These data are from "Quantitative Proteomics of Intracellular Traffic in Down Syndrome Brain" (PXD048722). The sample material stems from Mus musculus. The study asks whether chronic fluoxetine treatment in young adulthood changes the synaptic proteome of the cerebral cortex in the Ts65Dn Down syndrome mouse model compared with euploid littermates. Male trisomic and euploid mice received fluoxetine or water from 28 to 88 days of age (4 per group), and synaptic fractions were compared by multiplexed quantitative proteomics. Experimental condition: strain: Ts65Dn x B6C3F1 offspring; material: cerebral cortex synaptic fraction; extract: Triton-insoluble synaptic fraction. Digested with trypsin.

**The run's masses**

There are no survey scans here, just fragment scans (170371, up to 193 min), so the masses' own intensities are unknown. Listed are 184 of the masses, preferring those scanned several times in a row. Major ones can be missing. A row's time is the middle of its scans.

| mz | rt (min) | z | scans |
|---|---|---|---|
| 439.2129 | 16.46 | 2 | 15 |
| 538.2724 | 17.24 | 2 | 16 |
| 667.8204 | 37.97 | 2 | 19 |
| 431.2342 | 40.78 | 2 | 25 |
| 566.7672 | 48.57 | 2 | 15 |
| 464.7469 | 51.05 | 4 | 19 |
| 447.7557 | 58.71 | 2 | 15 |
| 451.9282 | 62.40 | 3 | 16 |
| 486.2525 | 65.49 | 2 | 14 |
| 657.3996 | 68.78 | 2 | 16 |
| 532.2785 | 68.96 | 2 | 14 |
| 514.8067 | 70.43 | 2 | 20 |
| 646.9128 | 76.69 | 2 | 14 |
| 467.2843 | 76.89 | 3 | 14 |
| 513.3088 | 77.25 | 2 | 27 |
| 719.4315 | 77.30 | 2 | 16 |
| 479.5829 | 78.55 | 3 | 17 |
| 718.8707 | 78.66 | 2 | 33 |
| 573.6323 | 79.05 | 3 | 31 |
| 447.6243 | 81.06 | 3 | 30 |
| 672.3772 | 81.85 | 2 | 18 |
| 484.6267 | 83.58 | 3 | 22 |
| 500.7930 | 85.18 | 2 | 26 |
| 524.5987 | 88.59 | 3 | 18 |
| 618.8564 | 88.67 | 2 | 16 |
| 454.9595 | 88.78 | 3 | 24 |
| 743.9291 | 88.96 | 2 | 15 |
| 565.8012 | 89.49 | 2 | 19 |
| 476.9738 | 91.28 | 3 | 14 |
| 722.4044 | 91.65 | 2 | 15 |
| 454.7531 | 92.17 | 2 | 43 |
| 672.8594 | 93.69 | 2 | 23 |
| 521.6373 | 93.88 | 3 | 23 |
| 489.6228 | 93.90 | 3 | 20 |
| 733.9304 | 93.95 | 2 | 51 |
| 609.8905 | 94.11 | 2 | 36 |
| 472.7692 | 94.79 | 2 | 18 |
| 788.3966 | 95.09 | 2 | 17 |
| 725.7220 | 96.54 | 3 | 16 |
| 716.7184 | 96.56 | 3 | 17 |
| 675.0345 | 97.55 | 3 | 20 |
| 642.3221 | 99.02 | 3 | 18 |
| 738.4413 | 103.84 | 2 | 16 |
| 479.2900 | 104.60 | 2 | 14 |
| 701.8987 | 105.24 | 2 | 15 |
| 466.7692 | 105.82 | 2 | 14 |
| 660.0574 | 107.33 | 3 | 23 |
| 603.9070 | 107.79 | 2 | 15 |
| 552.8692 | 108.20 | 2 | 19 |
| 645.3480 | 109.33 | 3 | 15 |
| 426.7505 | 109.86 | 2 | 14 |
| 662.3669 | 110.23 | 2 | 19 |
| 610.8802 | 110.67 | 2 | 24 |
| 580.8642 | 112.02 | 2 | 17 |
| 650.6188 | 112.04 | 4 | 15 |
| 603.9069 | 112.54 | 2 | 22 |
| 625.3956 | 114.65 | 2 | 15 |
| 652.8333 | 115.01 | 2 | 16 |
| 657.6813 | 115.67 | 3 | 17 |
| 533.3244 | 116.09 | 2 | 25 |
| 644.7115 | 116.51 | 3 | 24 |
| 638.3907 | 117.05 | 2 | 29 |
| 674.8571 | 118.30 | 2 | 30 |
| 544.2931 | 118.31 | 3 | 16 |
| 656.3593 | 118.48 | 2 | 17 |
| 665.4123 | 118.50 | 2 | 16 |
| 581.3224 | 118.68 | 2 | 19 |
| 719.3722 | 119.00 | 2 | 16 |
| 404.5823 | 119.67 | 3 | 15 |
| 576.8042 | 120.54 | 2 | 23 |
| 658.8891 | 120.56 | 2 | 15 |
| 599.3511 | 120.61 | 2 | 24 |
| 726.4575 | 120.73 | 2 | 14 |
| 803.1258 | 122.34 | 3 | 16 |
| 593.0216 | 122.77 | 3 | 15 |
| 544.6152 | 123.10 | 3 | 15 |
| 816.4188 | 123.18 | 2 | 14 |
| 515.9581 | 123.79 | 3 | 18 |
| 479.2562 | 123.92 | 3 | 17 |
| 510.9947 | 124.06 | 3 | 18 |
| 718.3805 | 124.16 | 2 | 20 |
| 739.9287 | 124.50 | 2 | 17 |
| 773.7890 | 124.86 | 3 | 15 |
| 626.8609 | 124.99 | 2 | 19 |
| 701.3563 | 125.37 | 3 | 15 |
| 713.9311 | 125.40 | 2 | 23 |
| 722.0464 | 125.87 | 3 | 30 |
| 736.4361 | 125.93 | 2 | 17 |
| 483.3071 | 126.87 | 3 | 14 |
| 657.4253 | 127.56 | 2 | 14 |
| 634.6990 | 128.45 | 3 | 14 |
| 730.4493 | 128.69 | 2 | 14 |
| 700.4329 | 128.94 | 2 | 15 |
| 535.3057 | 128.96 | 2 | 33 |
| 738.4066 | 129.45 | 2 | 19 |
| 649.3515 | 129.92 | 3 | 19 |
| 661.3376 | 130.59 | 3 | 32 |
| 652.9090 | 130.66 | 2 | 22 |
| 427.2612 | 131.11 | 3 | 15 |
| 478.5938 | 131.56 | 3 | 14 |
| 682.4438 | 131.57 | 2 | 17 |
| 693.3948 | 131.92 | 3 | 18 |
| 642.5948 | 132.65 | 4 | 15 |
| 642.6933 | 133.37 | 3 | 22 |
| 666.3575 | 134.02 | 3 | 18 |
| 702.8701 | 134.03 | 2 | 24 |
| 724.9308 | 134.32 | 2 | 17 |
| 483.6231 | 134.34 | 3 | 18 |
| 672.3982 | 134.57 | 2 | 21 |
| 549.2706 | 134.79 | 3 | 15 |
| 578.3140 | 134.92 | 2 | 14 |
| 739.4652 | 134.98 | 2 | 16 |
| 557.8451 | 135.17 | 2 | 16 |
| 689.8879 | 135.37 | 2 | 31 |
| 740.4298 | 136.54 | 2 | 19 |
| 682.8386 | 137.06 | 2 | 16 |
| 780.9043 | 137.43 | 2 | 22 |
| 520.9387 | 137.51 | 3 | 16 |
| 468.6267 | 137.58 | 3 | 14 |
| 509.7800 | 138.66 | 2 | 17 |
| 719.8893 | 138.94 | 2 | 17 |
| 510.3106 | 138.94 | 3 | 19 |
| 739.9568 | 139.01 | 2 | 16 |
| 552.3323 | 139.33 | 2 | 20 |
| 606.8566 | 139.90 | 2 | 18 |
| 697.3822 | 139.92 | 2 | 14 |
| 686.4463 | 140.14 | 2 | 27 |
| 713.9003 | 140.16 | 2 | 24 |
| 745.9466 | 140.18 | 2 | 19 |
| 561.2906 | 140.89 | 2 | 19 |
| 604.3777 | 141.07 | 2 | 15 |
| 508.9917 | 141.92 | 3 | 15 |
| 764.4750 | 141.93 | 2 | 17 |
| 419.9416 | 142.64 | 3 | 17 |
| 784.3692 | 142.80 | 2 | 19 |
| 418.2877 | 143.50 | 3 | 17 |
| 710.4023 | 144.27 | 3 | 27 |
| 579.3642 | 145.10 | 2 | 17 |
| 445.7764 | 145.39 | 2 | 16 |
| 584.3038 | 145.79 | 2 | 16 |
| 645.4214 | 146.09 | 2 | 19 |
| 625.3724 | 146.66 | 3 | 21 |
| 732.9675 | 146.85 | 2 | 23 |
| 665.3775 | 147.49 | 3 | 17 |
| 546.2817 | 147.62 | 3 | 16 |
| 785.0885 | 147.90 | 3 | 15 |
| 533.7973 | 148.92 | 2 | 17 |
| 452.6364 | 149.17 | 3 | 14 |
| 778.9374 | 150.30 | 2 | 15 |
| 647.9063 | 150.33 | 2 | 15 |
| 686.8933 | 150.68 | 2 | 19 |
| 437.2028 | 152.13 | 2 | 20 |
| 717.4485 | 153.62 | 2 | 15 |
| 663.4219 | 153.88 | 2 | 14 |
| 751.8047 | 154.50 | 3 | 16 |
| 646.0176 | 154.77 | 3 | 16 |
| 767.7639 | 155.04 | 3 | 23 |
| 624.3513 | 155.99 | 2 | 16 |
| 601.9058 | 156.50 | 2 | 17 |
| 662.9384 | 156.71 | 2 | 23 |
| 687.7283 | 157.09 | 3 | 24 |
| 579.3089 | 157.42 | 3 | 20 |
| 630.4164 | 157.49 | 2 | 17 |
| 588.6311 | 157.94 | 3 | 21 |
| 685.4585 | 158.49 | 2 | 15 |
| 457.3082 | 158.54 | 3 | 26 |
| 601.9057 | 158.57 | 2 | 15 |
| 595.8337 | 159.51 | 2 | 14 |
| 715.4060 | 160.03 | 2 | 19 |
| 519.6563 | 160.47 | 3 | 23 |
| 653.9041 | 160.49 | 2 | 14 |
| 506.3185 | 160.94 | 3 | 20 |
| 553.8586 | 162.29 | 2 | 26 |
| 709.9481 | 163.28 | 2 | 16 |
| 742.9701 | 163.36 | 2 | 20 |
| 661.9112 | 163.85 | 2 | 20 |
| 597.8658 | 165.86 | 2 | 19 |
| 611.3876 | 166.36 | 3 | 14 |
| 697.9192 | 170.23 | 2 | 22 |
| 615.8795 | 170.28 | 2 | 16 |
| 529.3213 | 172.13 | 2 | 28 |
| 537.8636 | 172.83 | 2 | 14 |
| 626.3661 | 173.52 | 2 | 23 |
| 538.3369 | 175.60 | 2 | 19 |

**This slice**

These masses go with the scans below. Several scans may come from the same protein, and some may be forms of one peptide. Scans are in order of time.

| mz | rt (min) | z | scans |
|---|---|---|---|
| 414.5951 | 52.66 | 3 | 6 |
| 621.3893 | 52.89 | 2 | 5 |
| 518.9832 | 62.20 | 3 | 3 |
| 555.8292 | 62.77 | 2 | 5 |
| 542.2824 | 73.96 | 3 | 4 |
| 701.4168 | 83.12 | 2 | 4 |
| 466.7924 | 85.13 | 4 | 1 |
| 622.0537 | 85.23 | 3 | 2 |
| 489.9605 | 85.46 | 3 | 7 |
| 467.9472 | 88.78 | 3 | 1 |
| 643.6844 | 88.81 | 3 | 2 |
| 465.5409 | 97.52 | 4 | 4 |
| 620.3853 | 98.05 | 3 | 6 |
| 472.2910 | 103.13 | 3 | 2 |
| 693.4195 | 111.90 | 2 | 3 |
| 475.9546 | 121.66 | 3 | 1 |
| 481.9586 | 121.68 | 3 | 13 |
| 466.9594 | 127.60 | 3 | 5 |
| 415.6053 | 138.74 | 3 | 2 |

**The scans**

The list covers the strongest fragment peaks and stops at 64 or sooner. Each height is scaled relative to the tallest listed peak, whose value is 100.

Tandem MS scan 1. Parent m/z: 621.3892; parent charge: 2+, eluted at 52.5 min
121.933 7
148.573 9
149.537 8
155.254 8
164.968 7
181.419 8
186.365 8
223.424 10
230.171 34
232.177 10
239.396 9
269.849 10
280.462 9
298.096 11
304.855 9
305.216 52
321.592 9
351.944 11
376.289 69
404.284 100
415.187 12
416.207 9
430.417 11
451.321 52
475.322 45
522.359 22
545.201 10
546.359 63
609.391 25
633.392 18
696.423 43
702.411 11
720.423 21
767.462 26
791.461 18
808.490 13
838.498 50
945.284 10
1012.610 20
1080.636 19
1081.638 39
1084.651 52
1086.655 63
Marked peaks:
451.321: y1
522.359: y2
609.391: y3
696.423: y4
767.462: y5
838.498: y6
404.284: b1
475.322: b2
546.359: b3
633.392: b4
720.423: b5
791.461: b6
702.411: b5-18
376.289: a1
305.216: tag ion
Putative peptide: (+304.21)-VAASSAK(+304.21)
ID confidence: 99%
Lower-ranked matches: none

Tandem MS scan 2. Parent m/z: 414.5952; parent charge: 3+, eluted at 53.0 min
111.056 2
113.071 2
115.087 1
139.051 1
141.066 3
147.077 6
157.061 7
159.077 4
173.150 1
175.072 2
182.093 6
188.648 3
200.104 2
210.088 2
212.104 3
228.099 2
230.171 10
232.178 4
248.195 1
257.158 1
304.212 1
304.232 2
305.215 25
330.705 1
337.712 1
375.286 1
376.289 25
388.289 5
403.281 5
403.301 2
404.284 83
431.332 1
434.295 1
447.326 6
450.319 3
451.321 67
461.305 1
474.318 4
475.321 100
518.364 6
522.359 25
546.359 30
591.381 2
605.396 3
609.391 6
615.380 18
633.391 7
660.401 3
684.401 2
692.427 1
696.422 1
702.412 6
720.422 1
Same neutral mass as scan 1, in a different charge state and at about the same time. Recurring here: scan 1's b2, b3, b4, b5, y1, y2, y3 and y4.
Marked peaks:
451.321: y1
522.359: y2
609.391: y3
696.422: y4
404.284: b1
475.321: b2
546.359: b3
633.391: b4
720.422: b5
434.295: y1-17
591.381: y3-18
615.380: b4-18
702.412: b5-18
376.289: a1
447.326: a2
518.364: a3
605.396: a4
692.427: a5
141.066: int AS-18
147.077: int SS-28
157.061: int SS-18
159.077: int AS
175.072: int SS
305.215: tag ion
Putative peptide: (+304.21)-VAASSAK(+304.21)
ID confidence: 99%
Lower-ranked matches: none

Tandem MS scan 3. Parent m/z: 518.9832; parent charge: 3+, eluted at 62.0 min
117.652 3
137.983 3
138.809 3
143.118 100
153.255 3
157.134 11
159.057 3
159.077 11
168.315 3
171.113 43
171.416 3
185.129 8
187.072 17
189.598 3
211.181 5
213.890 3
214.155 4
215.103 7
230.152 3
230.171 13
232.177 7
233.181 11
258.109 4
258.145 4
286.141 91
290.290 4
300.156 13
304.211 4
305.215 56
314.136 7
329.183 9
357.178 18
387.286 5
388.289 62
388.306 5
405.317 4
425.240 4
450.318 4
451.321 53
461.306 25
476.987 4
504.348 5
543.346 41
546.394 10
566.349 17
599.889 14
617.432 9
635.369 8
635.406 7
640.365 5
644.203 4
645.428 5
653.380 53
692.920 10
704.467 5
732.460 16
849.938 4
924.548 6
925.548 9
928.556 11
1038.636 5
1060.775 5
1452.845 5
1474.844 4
Marked peaks:
451.321: y1
566.349: y2
653.380: y3
543.346: y4^2
599.889: y5^2
635.406: y6^2
692.920: y7^2
171.113: b2
286.141: b3
357.178: b4
635.369: y3-18
143.118: a2
258.145: a3
329.183: a4
157.134: int AL-28
159.077: int DA-28
185.129: int AL
187.072: int DA
215.103: int VD
300.156: int DAL
546.394: int LK(+304.21)
617.432: int ALK(+304.21)
704.467: int ALK(+304.21)S
732.460: int DALK(+304.21)
305.215: tag ion
Putative peptide: AVDALK(+304.21)SDK(+304.21)
ID confidence: 99%
Lower-ranked matches: none

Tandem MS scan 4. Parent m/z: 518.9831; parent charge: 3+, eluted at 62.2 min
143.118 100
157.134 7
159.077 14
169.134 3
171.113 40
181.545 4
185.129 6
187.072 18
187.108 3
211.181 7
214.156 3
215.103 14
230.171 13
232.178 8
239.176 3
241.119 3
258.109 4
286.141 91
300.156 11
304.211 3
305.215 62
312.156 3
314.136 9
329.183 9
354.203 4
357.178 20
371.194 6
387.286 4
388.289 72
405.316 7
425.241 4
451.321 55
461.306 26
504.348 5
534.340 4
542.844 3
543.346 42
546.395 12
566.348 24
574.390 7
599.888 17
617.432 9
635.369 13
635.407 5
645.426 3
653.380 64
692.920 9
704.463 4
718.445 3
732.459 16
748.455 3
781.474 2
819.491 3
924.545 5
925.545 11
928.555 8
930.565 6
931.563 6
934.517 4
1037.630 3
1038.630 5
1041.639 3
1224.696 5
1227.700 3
Same precursor as scan 3 and at about the same time. Recurring here: scan 3's b4, y1, y2, y3, y4^2, y5^2, y6^2 and y7^2.
Marked peaks:
451.321: y1
566.348: y2
653.380: y3
543.346: y4^2
599.888: y5^2
635.407: y6^2
692.920: y7^2
171.113: b2
286.141: b3
357.178: b4
635.369: y3-18
534.340: y4-18^2
143.118: a2
329.183: a4
157.134: int AL-28
159.077: int DA-28
185.129: int AL
187.072: int DA
187.108: int VD-28
215.103: int VD
300.156: int DAL
546.395: int LK(+304.21)
617.432: int ALK(+304.21)
704.463: int ALK(+304.21)S
732.459: int DALK(+304.21)
748.455: int LK(+304.21)SD
305.215: tag ion
Putative peptide: AVDALK(+304.21)SDK(+304.21)
ID confidence: 99%
Lower-ranked matches: none

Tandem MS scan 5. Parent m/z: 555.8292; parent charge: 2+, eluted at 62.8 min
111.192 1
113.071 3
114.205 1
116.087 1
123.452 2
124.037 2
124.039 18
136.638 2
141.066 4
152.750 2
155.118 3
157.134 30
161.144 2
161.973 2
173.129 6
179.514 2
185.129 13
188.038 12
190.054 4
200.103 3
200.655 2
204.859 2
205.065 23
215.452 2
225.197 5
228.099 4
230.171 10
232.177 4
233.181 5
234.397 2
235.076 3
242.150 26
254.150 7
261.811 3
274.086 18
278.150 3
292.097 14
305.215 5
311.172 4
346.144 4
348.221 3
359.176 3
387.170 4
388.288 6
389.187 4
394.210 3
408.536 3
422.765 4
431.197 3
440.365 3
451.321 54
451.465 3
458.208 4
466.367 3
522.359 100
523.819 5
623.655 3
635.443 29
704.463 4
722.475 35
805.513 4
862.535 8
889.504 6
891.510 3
Marked peaks:
451.321: y1
522.359: y2
635.443: y3
722.475: y4
185.129: b2
242.150: b3
389.187: b4
704.463: y4-18
805.513: y5-64
862.535: y6-64
458.208: b5-18
157.134: a2
205.065: int GM(+15.99)
235.076: int M(+15.99)S
274.086: int GM(+15.99)S-18
292.097: int GM(+15.99)S
305.215: tag ion
Putative peptide: AIGM(+15.99)SLAK(+304.21)
ID confidence: 99%
Lower-ranked matches: none

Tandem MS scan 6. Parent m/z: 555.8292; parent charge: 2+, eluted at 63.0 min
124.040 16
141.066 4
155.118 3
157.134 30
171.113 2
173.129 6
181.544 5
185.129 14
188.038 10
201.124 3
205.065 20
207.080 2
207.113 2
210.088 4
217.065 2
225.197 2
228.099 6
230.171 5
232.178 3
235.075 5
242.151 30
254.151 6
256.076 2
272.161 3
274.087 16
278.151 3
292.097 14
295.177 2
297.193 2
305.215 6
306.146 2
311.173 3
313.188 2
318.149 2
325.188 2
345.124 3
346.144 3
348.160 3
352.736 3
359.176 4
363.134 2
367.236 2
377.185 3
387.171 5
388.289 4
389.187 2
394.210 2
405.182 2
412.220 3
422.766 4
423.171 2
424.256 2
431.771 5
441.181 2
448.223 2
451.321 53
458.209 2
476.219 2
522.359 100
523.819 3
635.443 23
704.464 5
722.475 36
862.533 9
The same precursor as scan 5 and at about the same time. Recurring here: scan 5's b2, b3, b4, y1, y2, y3 and y4.
Marked peaks:
451.321: y1
522.359: y2
635.443: y3
722.475: y4
185.129: b2
242.151: b3
389.187: b4
476.219: b5
704.464: y4-18
352.736: y4-18^2
862.533: y6-64
325.188: b4-64
412.220: b5-64
458.209: b5-18
157.134: a2
448.223: a5
171.113: int IG
173.129: int SL-28
201.124: int SL
205.065: int GM(+15.99)
207.080: int M(+15.99)S-28
217.065: int M(+15.99)S-18
235.075: int M(+15.99)S
254.151: int SLA-18
272.161: int SLA
274.087: int GM(+15.99)S-18
292.097: int GM(+15.99)S
318.149: int IGM(+15.99)
348.160: int M(+15.99)SL
405.182: int IGM(+15.99)S
305.215: tag ion
Putative peptide: AIGM(+15.99)SLAK(+304.21)
ID confidence: 99%
Lower-ranked matches: none

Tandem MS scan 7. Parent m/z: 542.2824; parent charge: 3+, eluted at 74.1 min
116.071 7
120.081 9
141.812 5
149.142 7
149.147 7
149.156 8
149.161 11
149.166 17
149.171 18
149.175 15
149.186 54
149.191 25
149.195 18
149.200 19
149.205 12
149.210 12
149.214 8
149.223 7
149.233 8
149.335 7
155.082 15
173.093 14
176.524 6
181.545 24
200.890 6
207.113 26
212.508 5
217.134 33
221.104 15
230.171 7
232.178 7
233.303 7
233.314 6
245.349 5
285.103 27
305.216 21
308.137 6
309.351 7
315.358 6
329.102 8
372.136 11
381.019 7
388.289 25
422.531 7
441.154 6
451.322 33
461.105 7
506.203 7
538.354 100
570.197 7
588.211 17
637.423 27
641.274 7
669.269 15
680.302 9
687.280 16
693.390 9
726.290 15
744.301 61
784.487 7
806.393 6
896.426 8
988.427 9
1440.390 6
Marked peaks:
451.322: y1
538.354: y2
637.423: y3
784.487: y4
285.103: b2
372.136: b3
588.211: b5
687.280: b6
744.301: b7
988.427: b9
221.104: b2-64
308.137: b3-64
441.154: b4-18
570.197: b5-18
669.269: b6-18
680.302: b7-64
726.290: b7-18
120.081: imm(F)
305.216: tag ion
Putative peptide: M(+15.99)HSSEVGPFVSK(+304.21)
ID confidence: 99%
Lower-ranked matches: none

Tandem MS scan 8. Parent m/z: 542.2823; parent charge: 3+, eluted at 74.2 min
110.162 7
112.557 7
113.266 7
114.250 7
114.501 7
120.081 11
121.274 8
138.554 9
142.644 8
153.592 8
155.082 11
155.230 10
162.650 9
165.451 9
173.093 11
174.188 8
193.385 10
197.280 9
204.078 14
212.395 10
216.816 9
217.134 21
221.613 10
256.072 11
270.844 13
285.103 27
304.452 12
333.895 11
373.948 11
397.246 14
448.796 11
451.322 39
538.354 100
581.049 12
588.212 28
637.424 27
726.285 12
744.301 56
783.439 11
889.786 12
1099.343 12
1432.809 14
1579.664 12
Same precursor as scan 7 and at about the same time. The peaks in common include scan 7's b2, b5, b7, y1, y2 and y3.
Marked peaks:
451.322: y1
538.354: y2
637.424: y3
285.103: b2
588.212: b5
744.301: b7
726.285: b7-18
155.082: int GP
120.081: imm(F)
Putative peptide: M(+15.99)HSSEVGPFVSK(+304.21)
ID confidence: 99%
Lower-ranked matches: none

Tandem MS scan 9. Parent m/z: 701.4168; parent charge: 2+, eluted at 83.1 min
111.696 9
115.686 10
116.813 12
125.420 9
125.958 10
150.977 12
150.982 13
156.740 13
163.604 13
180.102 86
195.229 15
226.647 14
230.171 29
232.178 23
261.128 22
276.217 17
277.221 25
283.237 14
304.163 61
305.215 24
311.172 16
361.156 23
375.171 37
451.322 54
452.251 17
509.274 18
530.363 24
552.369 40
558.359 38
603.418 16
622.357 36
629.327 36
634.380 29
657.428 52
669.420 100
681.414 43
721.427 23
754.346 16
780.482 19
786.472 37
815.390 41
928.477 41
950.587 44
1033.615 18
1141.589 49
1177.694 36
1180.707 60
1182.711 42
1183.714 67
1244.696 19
Marked peaks:
451.322: y1
552.369: y2
681.414: y3
780.482: y4
950.587: y6
452.251: b1
509.274: b2
622.357: b3
721.427: b4
558.359: b3-64
657.428: b4-64
786.472: b5-64
669.420: precursor-64^2
305.215: tag ion
Putative peptide: (+304.21)-M(+15.99)GLVETK(+304.21)
ID confidence: 99%
Lower-ranked matches: none

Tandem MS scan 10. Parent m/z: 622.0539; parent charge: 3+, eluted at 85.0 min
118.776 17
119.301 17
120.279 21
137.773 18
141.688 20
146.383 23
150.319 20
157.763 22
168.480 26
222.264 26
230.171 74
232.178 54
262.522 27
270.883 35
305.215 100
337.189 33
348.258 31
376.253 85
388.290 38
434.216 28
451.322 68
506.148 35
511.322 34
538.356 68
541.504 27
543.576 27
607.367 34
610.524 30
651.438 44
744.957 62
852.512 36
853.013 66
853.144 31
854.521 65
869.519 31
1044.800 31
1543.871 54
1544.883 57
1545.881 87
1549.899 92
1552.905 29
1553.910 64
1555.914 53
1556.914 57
Marked peaks:
451.322: y1
538.356: y2
651.438: y3
744.957: y8^2
376.253: b1
607.367: b6^2
348.258: a1
511.322: a2
305.215: tag ion
Putative peptide: (+304.21)-AYGK(+304.21)NALSK(+304.21)
ID confidence: 95%
Lower-ranked matches: none

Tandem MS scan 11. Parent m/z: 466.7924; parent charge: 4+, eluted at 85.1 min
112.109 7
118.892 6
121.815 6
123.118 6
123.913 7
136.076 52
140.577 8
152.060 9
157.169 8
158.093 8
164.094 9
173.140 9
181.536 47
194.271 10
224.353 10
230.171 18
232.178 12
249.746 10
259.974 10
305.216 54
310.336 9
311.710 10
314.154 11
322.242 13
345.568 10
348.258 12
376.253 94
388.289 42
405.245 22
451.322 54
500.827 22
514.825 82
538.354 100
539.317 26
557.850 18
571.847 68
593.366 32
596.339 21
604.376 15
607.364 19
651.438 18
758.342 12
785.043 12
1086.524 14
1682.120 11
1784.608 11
Same neutral mass as scan 10, at another charge and at about the same time. The peaks in common include that scan's b1, b6^2, y1, y2 and y3.
Marked peaks:
451.322: y1
538.354: y2
651.438: y3
376.253: b1
539.317: b2
596.339: b3
514.825: b4^2
571.847: b5^2
607.364: b6^2
348.258: a1
604.376: int GK(+304.21)N
136.076: imm(Y)
305.216: tag ion
Putative peptide: (+304.21)-AYGK(+304.21)NALSK(+304.21)
ID confidence: 99%
Lower-ranked matches: none

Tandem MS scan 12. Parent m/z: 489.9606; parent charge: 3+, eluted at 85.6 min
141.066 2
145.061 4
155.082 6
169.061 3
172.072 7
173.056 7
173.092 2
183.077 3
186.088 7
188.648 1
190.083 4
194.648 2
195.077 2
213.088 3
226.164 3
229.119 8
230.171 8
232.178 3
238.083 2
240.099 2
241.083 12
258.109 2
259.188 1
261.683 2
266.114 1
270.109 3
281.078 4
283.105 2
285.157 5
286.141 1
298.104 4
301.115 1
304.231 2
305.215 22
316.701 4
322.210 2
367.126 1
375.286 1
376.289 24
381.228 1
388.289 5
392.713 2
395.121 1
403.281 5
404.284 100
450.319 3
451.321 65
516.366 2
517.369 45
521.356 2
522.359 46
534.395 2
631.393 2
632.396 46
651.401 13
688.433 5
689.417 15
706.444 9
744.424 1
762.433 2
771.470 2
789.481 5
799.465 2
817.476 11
Marked peaks:
451.321: y1
226.164: y1^2
522.359: y2
261.683: y2^2
651.401: y3
404.284: b1
517.369: b2
632.396: b3
689.417: b4
817.476: b5
762.433: y4-17
381.228: y4-18^2
799.465: b5-18
376.289: a1
789.481: a5
145.061: int DG-28
173.056: int DG
186.088: int GQ
229.119: int LD
240.099: int QE-18
258.109: int QE
286.141: int LDG
301.115: int DGQ
305.215: tag ion
Putative peptide: (+304.21)-VLDGQEAK(+304.21)
ID confidence: 99%
Lower-ranked matches: none

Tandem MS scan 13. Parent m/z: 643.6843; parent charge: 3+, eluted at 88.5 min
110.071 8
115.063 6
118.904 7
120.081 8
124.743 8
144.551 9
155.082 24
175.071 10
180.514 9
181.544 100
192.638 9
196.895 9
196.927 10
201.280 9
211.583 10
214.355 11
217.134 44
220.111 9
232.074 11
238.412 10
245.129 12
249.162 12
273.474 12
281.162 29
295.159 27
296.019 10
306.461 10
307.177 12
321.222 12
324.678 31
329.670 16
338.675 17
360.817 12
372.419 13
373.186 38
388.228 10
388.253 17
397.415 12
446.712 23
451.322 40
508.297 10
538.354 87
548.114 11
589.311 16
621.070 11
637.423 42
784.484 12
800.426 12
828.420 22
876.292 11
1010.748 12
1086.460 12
Relative to scan 7, the neutral mass is about 304.21 Da heavier. The peaks in common include scan 7's y1, y2, y3 and y4. Moved by the same mass: scan 7's b2 to 589.311.
Marked peaks:
451.322: y1
538.354: y2
637.423: y3
784.484: y4
589.311: b2
295.159: b2^2
338.675: b3^2
446.712: b5^2
329.670: b3-18^2
373.186: b4-18^2
828.420: b5-64
110.071: imm(H)
120.081: imm(F)
Putative peptide: (+304.21)-M(+15.99)HSSEVGPFVSK(+304.21)
ID confidence: 99%
Lower-ranked matches: none

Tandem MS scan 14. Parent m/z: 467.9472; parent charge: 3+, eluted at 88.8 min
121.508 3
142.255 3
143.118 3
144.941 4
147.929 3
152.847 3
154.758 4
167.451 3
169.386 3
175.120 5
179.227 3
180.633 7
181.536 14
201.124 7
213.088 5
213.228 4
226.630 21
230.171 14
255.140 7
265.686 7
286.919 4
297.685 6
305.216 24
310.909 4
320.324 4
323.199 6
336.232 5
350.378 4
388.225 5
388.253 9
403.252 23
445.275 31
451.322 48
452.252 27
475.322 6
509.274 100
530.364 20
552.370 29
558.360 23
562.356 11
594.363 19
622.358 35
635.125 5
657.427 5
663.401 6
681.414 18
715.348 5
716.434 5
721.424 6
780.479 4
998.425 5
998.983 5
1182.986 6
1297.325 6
Same neutral mass as scan 9, in a different charge state, but 6 min later. Shared peaks include that scan's b1, b2, b3, b4, y1, y2, y3 and y4.
Marked peaks:
451.322: y1
552.370: y2
681.414: y3
780.479: y4
452.252: b1
509.274: b2
622.358: b3
721.424: b4
663.401: y3-18
445.275: b2-64
558.360: b3-64
657.427: b4-64
594.363: a3
305.216: tag ion
Putative peptide: (+304.21)-M(+15.99)GLVETK(+304.21)
ID confidence: 99%
Lower-ranked matches: none

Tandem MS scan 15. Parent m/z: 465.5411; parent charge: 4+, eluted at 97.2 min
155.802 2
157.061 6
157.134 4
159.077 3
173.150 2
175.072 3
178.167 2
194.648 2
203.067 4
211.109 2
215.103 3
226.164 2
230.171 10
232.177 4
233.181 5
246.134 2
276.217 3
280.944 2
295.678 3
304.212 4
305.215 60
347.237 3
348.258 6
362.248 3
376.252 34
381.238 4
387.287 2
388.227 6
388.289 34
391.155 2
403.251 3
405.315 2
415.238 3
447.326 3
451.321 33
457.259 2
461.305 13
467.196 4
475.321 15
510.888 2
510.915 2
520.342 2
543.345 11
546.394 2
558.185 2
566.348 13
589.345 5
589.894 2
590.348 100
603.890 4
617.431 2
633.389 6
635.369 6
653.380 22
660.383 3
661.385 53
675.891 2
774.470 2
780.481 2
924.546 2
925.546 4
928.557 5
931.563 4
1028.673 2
Against scan 3, the neutral mass is about 304.21 Da heavier. Shared peaks include scan 3's y1, y2, y3 and y4^2. Moved by the same mass: scan 3's b2 to 475.321, b3 to 590.348, b4 to 661.385.
Marked peaks:
451.321: y1
226.164: y1^2
566.348: y2
653.380: y3
543.345: y4^2
376.252: b1
475.321: b2
590.348: b3
661.385: b4
774.470: b5
603.890: b6^2
635.369: y3-18
348.258: a1
447.326: a2
633.389: a4
175.072: int SD-28
203.067: int SD
215.103: int VD
520.342: int K(+304.21)S
546.394: int LK(+304.21)
617.431: int ALK(+304.21)
305.215: tag ion
Putative peptide: (+304.21)-AVDALK(+304.21)SDK(+304.21)
ID confidence: 99%
Lower-ranked matches: none

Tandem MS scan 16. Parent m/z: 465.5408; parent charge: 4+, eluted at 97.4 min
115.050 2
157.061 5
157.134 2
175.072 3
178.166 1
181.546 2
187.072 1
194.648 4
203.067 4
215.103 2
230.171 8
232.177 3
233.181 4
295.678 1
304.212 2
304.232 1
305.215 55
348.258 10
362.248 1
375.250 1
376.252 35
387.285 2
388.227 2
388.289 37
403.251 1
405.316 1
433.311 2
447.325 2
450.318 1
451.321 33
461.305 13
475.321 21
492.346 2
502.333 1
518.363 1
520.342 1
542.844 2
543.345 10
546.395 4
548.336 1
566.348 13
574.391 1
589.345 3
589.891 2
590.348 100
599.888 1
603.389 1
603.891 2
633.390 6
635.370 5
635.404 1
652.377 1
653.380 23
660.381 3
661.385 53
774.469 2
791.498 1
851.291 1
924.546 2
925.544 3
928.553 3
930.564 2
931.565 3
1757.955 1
The same precursor as scan 15 and at about the same time. The peaks in common include scan 15's b3, b4, b5, b6^2, y1, y2, y3 and y4^2.
Marked peaks:
451.321: y1
566.348: y2
653.380: y3
543.345: y4^2
599.888: y5^2
635.404: y6^2
376.252: b1
475.321: b2
590.348: b3
661.385: b4
774.469: b5
603.891: b6^2
433.311: y1-18
548.336: y2-18
635.370: y3-18
348.258: a1
447.325: a2
633.390: a4
175.072: int SD-28
187.072: int DA
203.067: int SD
215.103: int VD
492.346: int K(+304.21)S-28
502.333: int K(+304.21)S-18
520.342: int K(+304.21)S
546.395: int LK(+304.21)
305.215: tag ion
Putative peptide: (+304.21)-AVDALK(+304.21)SDK(+304.21)
ID confidence: 99%
Lower-ranked matches: none

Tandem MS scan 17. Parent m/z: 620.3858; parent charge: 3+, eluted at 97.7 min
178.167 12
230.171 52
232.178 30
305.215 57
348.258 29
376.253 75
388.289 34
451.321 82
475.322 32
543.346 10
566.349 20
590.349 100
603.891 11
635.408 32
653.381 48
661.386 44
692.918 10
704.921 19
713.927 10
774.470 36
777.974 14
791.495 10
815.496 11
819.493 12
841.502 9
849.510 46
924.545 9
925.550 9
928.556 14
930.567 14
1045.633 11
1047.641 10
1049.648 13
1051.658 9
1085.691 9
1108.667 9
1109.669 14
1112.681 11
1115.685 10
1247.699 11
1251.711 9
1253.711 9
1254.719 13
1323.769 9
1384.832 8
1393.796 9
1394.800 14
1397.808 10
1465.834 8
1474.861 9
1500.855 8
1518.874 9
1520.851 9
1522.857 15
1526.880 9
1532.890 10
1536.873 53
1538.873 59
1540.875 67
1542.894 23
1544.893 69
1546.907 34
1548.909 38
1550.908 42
Same neutral mass as scan 15, in a different charge state and at about the same time. The peaks in common include scan 15's b3, b4, b5, b6^2, y1, y2, y3 and y4^2.
Marked peaks:
451.321: y1
566.349: y2
653.381: y3
1085.691: y4
543.346: y4^2
635.408: y6^2
1384.832: y7
692.918: y7^2
376.253: b1
475.322: b2
590.349: b3
661.386: b4
774.470: b5
603.891: b6^2
704.921: b8^2
348.258: a1
305.215: tag ion
Putative peptide: (+304.21)-AVDALK(+304.21)SDK(+304.21)
ID confidence: 99%
Lower-ranked matches: none

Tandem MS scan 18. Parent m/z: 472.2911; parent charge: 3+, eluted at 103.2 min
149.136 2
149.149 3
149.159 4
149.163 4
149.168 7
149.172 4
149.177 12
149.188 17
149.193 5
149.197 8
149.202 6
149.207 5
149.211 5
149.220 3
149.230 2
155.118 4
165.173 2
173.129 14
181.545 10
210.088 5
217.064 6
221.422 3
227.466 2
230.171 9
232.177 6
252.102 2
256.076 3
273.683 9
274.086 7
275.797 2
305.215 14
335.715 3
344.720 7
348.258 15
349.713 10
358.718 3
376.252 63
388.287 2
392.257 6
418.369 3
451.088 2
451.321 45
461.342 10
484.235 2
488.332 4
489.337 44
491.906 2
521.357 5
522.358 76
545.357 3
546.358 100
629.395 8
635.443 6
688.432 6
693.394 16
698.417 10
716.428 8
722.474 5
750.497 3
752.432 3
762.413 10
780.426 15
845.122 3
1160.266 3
Compared with scan 5, this peptide measures about 304.21 Da heavier. Shared peaks include that scan's y1, y2, y3 and y4. Moved by the same mass: scan 5's b2 to 489.337, b3 to 546.358, b4 to 693.394.
Marked peaks:
451.321: y1
522.358: y2
635.443: y3
722.474: y4
376.252: b1
489.337: b2
546.358: b3
693.394: b4
780.426: b5
629.395: b4-64
716.428: b5-64
762.413: b5-18
348.258: a1
461.342: a2
752.432: a5
305.215: tag ion
Putative peptide: (+304.21)-AIGM(+15.99)SLAK(+304.21)
ID confidence: 99%
Lower-ranked matches: none

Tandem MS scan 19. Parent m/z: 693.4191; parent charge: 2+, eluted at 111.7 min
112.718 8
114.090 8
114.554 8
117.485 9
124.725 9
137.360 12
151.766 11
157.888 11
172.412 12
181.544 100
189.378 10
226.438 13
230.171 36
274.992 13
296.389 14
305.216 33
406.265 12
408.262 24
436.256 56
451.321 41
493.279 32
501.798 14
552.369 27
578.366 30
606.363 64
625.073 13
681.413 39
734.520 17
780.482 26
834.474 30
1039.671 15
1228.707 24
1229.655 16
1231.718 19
Against scan 9, this peptide measures about 16.00 Da lighter. Recurring here: scan 9's y1, y2, y3 and y4. Shifted by that mass: scan 9's b1 to 436.256, b2 to 493.279, b3 to 606.363.
Marked peaks:
451.321: y1
552.369: y2
681.413: y3
780.482: y4
436.256: b1
493.279: b2
606.363: b3
834.474: b5
408.262: a1
578.366: a3
305.216: tag ion
Putative peptide: (+304.21)-MGLVETK(+304.21)
ID confidence: 99%
Lower-ranked matches: none

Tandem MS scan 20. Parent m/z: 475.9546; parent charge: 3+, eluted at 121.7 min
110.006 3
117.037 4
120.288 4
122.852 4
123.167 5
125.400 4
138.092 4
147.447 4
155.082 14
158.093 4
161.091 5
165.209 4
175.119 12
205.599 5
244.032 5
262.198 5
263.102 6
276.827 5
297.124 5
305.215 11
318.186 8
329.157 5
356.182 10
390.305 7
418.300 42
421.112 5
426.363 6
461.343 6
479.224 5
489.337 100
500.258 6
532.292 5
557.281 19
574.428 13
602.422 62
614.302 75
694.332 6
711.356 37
Marked peaks:
175.119: y1
500.258: y5
557.281: y6
614.302: y7
711.356: y8
356.182: y8^2
418.300: b1
489.337: b2
602.422: b3
158.093: y1-17
694.332: y8-17
390.305: a1
461.343: a2
574.428: a3
155.082: int PG
305.215: tag ion
Putative peptide: (+304.21)-LAIIPGGGGT(-18.01)QR
ID confidence: 85%
Lower-ranked matches: none

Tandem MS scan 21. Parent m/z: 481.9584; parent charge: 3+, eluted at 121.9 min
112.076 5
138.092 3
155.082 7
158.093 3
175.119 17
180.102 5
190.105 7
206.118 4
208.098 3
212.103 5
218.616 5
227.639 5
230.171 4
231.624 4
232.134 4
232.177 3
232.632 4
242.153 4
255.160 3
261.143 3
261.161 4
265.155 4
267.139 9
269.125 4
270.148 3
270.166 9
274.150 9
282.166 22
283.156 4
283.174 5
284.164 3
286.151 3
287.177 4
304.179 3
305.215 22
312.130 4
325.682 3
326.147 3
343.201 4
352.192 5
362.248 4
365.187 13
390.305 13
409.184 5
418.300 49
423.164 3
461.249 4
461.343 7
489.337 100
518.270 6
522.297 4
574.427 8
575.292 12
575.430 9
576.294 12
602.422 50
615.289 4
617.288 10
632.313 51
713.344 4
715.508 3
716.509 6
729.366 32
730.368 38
Relative to scan 20, this peptide measures about 18.01 Da heavier. Recurring here: scan 20's b1, b2, b3 and y1. Shifted by that mass, divided by the ion's charge: scan 20's y5 to 518.270, y6 to 575.292, y7 to 632.313, y8 to 729.366, y8^2 to 365.187.
Marked peaks:
175.119: y1
461.249: y4
518.270: y5
575.292: y6
632.313: y7
729.366: y8
365.187: y8^2
418.300: b1
489.337: b2
602.422: b3
715.508: b4
158.093: y1-17
286.151: y2-17
615.289: y7-17
390.305: a1
461.343: a2
574.427: a3
155.082: int PG
212.103: int PGG
269.125: int PGGG
326.147: int PGGGG
305.215: tag ion
Putative peptide: (+304.21)-LAIIPGGGGTQR
ID confidence: 99%
Lower-ranked matches: none

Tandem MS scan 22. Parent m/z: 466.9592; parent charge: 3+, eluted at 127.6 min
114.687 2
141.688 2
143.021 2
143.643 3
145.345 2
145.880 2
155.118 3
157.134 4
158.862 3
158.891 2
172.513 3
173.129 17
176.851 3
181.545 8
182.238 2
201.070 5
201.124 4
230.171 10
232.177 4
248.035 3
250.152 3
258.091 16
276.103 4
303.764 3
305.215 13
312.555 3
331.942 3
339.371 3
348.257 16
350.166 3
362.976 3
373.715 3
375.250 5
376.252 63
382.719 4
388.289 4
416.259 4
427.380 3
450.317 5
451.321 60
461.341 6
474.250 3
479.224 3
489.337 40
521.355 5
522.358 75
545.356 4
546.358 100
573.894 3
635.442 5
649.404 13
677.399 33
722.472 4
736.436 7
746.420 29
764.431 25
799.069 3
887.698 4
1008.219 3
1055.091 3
Relative to scan 18, this peptide measures about 16.00 Da lighter. Recurring here: scan 18's b1, b2, b3, y1, y2, y3 and y4. Moved by the same mass: that scan's b4 to 677.399, b5 to 764.431.
Marked peaks:
451.321: y1
522.358: y2
635.442: y3
722.472: y4
376.252: b1
489.337: b2
546.358: b3
677.399: b4
764.431: b5
746.420: b5-18
348.257: a1
461.341: a2
649.404: a4
736.436: a5
173.129: int SL-28
201.124: int SL
258.091: int GMS-18
276.103: int GMS
305.215: tag ion
Putative peptide: (+304.21)-AIGMSLAK(+304.21)
ID confidence: 99%
Lower-ranked matches: none

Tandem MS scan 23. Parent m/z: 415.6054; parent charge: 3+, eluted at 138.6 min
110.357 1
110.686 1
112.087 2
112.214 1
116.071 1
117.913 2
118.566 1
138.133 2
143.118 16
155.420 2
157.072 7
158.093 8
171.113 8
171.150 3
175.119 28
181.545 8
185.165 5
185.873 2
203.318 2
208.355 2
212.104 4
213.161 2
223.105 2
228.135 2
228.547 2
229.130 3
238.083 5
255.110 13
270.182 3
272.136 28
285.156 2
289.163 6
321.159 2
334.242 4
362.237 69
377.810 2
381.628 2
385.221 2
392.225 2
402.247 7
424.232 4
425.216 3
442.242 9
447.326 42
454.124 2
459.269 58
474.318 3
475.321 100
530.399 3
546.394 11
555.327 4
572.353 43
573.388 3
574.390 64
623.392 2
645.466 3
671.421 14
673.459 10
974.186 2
Marked peaks:
175.119: y1
289.163: y2
402.247: y3
459.269: y4
572.353: y5
671.421: y6
362.237: b1
475.321: b2
574.390: b3
673.459: b4
158.093: y1-17
272.136: y2-17
385.221: y3-17
442.242: y4-17
555.327: y5-17
334.242: a1
447.326: a2
546.394: a3
645.466: a4
143.118: int LG-28
171.113: int LG
185.165: int IV-28
213.161: int IV
228.135: int IN
270.182: int VLG
285.156: int GIN
112.087: imm(R-17)
Putative peptide: (+304.21)-GIVVLGINR
ID confidence: 99%
Lower-ranked matches: none

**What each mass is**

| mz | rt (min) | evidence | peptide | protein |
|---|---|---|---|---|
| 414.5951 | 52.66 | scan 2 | (+304.21)-VAASSAK(+304.21) | Auh |
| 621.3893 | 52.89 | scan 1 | (+304.21)-VAASSAK(+304.21) | Auh |
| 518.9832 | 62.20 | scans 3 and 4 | AVDALK(+304.21)SDK(+304.21) | Auh |
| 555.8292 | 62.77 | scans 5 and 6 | AIGM(+15.99)SLAK(+304.21) | Auh |
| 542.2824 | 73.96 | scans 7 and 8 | M(+15.99)HSSEVGPFVSK(+304.21) | Auh |
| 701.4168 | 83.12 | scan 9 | (+304.21)-M(+15.99)GLVETK(+304.21) | Auh |
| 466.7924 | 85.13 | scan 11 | (+304.21)-AYGK(+304.21)NALSK(+304.21) | Auh |
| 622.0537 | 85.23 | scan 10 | (+304.21)-AYGK(+304.21)NALSK(+304.21) | Auh |
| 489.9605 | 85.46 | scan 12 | (+304.21)-VLDGQEAK(+304.21) | Auh |
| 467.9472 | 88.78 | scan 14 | (+304.21)-M(+15.99)GLVETK(+304.21) | Auh |
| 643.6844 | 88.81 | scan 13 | (+304.21)-M(+15.99)HSSEVGPFVSK(+304.21) | Auh |
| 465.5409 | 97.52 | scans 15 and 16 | (+304.21)-AVDALK(+304.21)SDK(+304.21) | Auh |
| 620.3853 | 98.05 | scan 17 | (+304.21)-AVDALK(+304.21)SDK(+304.21) | Auh |
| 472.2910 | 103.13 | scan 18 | (+304.21)-AIGM(+15.99)SLAK(+304.21) | Auh |
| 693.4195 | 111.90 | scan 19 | (+304.21)-MGLVETK(+304.21) | Auh |
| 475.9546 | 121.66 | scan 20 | (+304.21)-LAIIPGGGGT(-18.01)QR | Auh |
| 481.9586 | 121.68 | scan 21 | (+304.21)-LAIIPGGGGTQR | Auh |
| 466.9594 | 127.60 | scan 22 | (+304.21)-AIGMSLAK(+304.21) | Auh |
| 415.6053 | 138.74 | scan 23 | (+304.21)-GIVVLGINR | Auh |

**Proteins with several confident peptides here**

- Scans 1, 2, 3, 4, 5, 6, 7, 8, 9, 10, 11, 12, 13, 14, 15, 16, 17, 18, 19, 20, 21, 22 and 23: 9 peptides of Methylglutaconyl-CoA hydratase, mitochondrial (Auh, Q9JLZ3). These scans cover residues 63-80, 89-97, 124-135, 173-198, 202-209 and 217-224 of its 314 residues.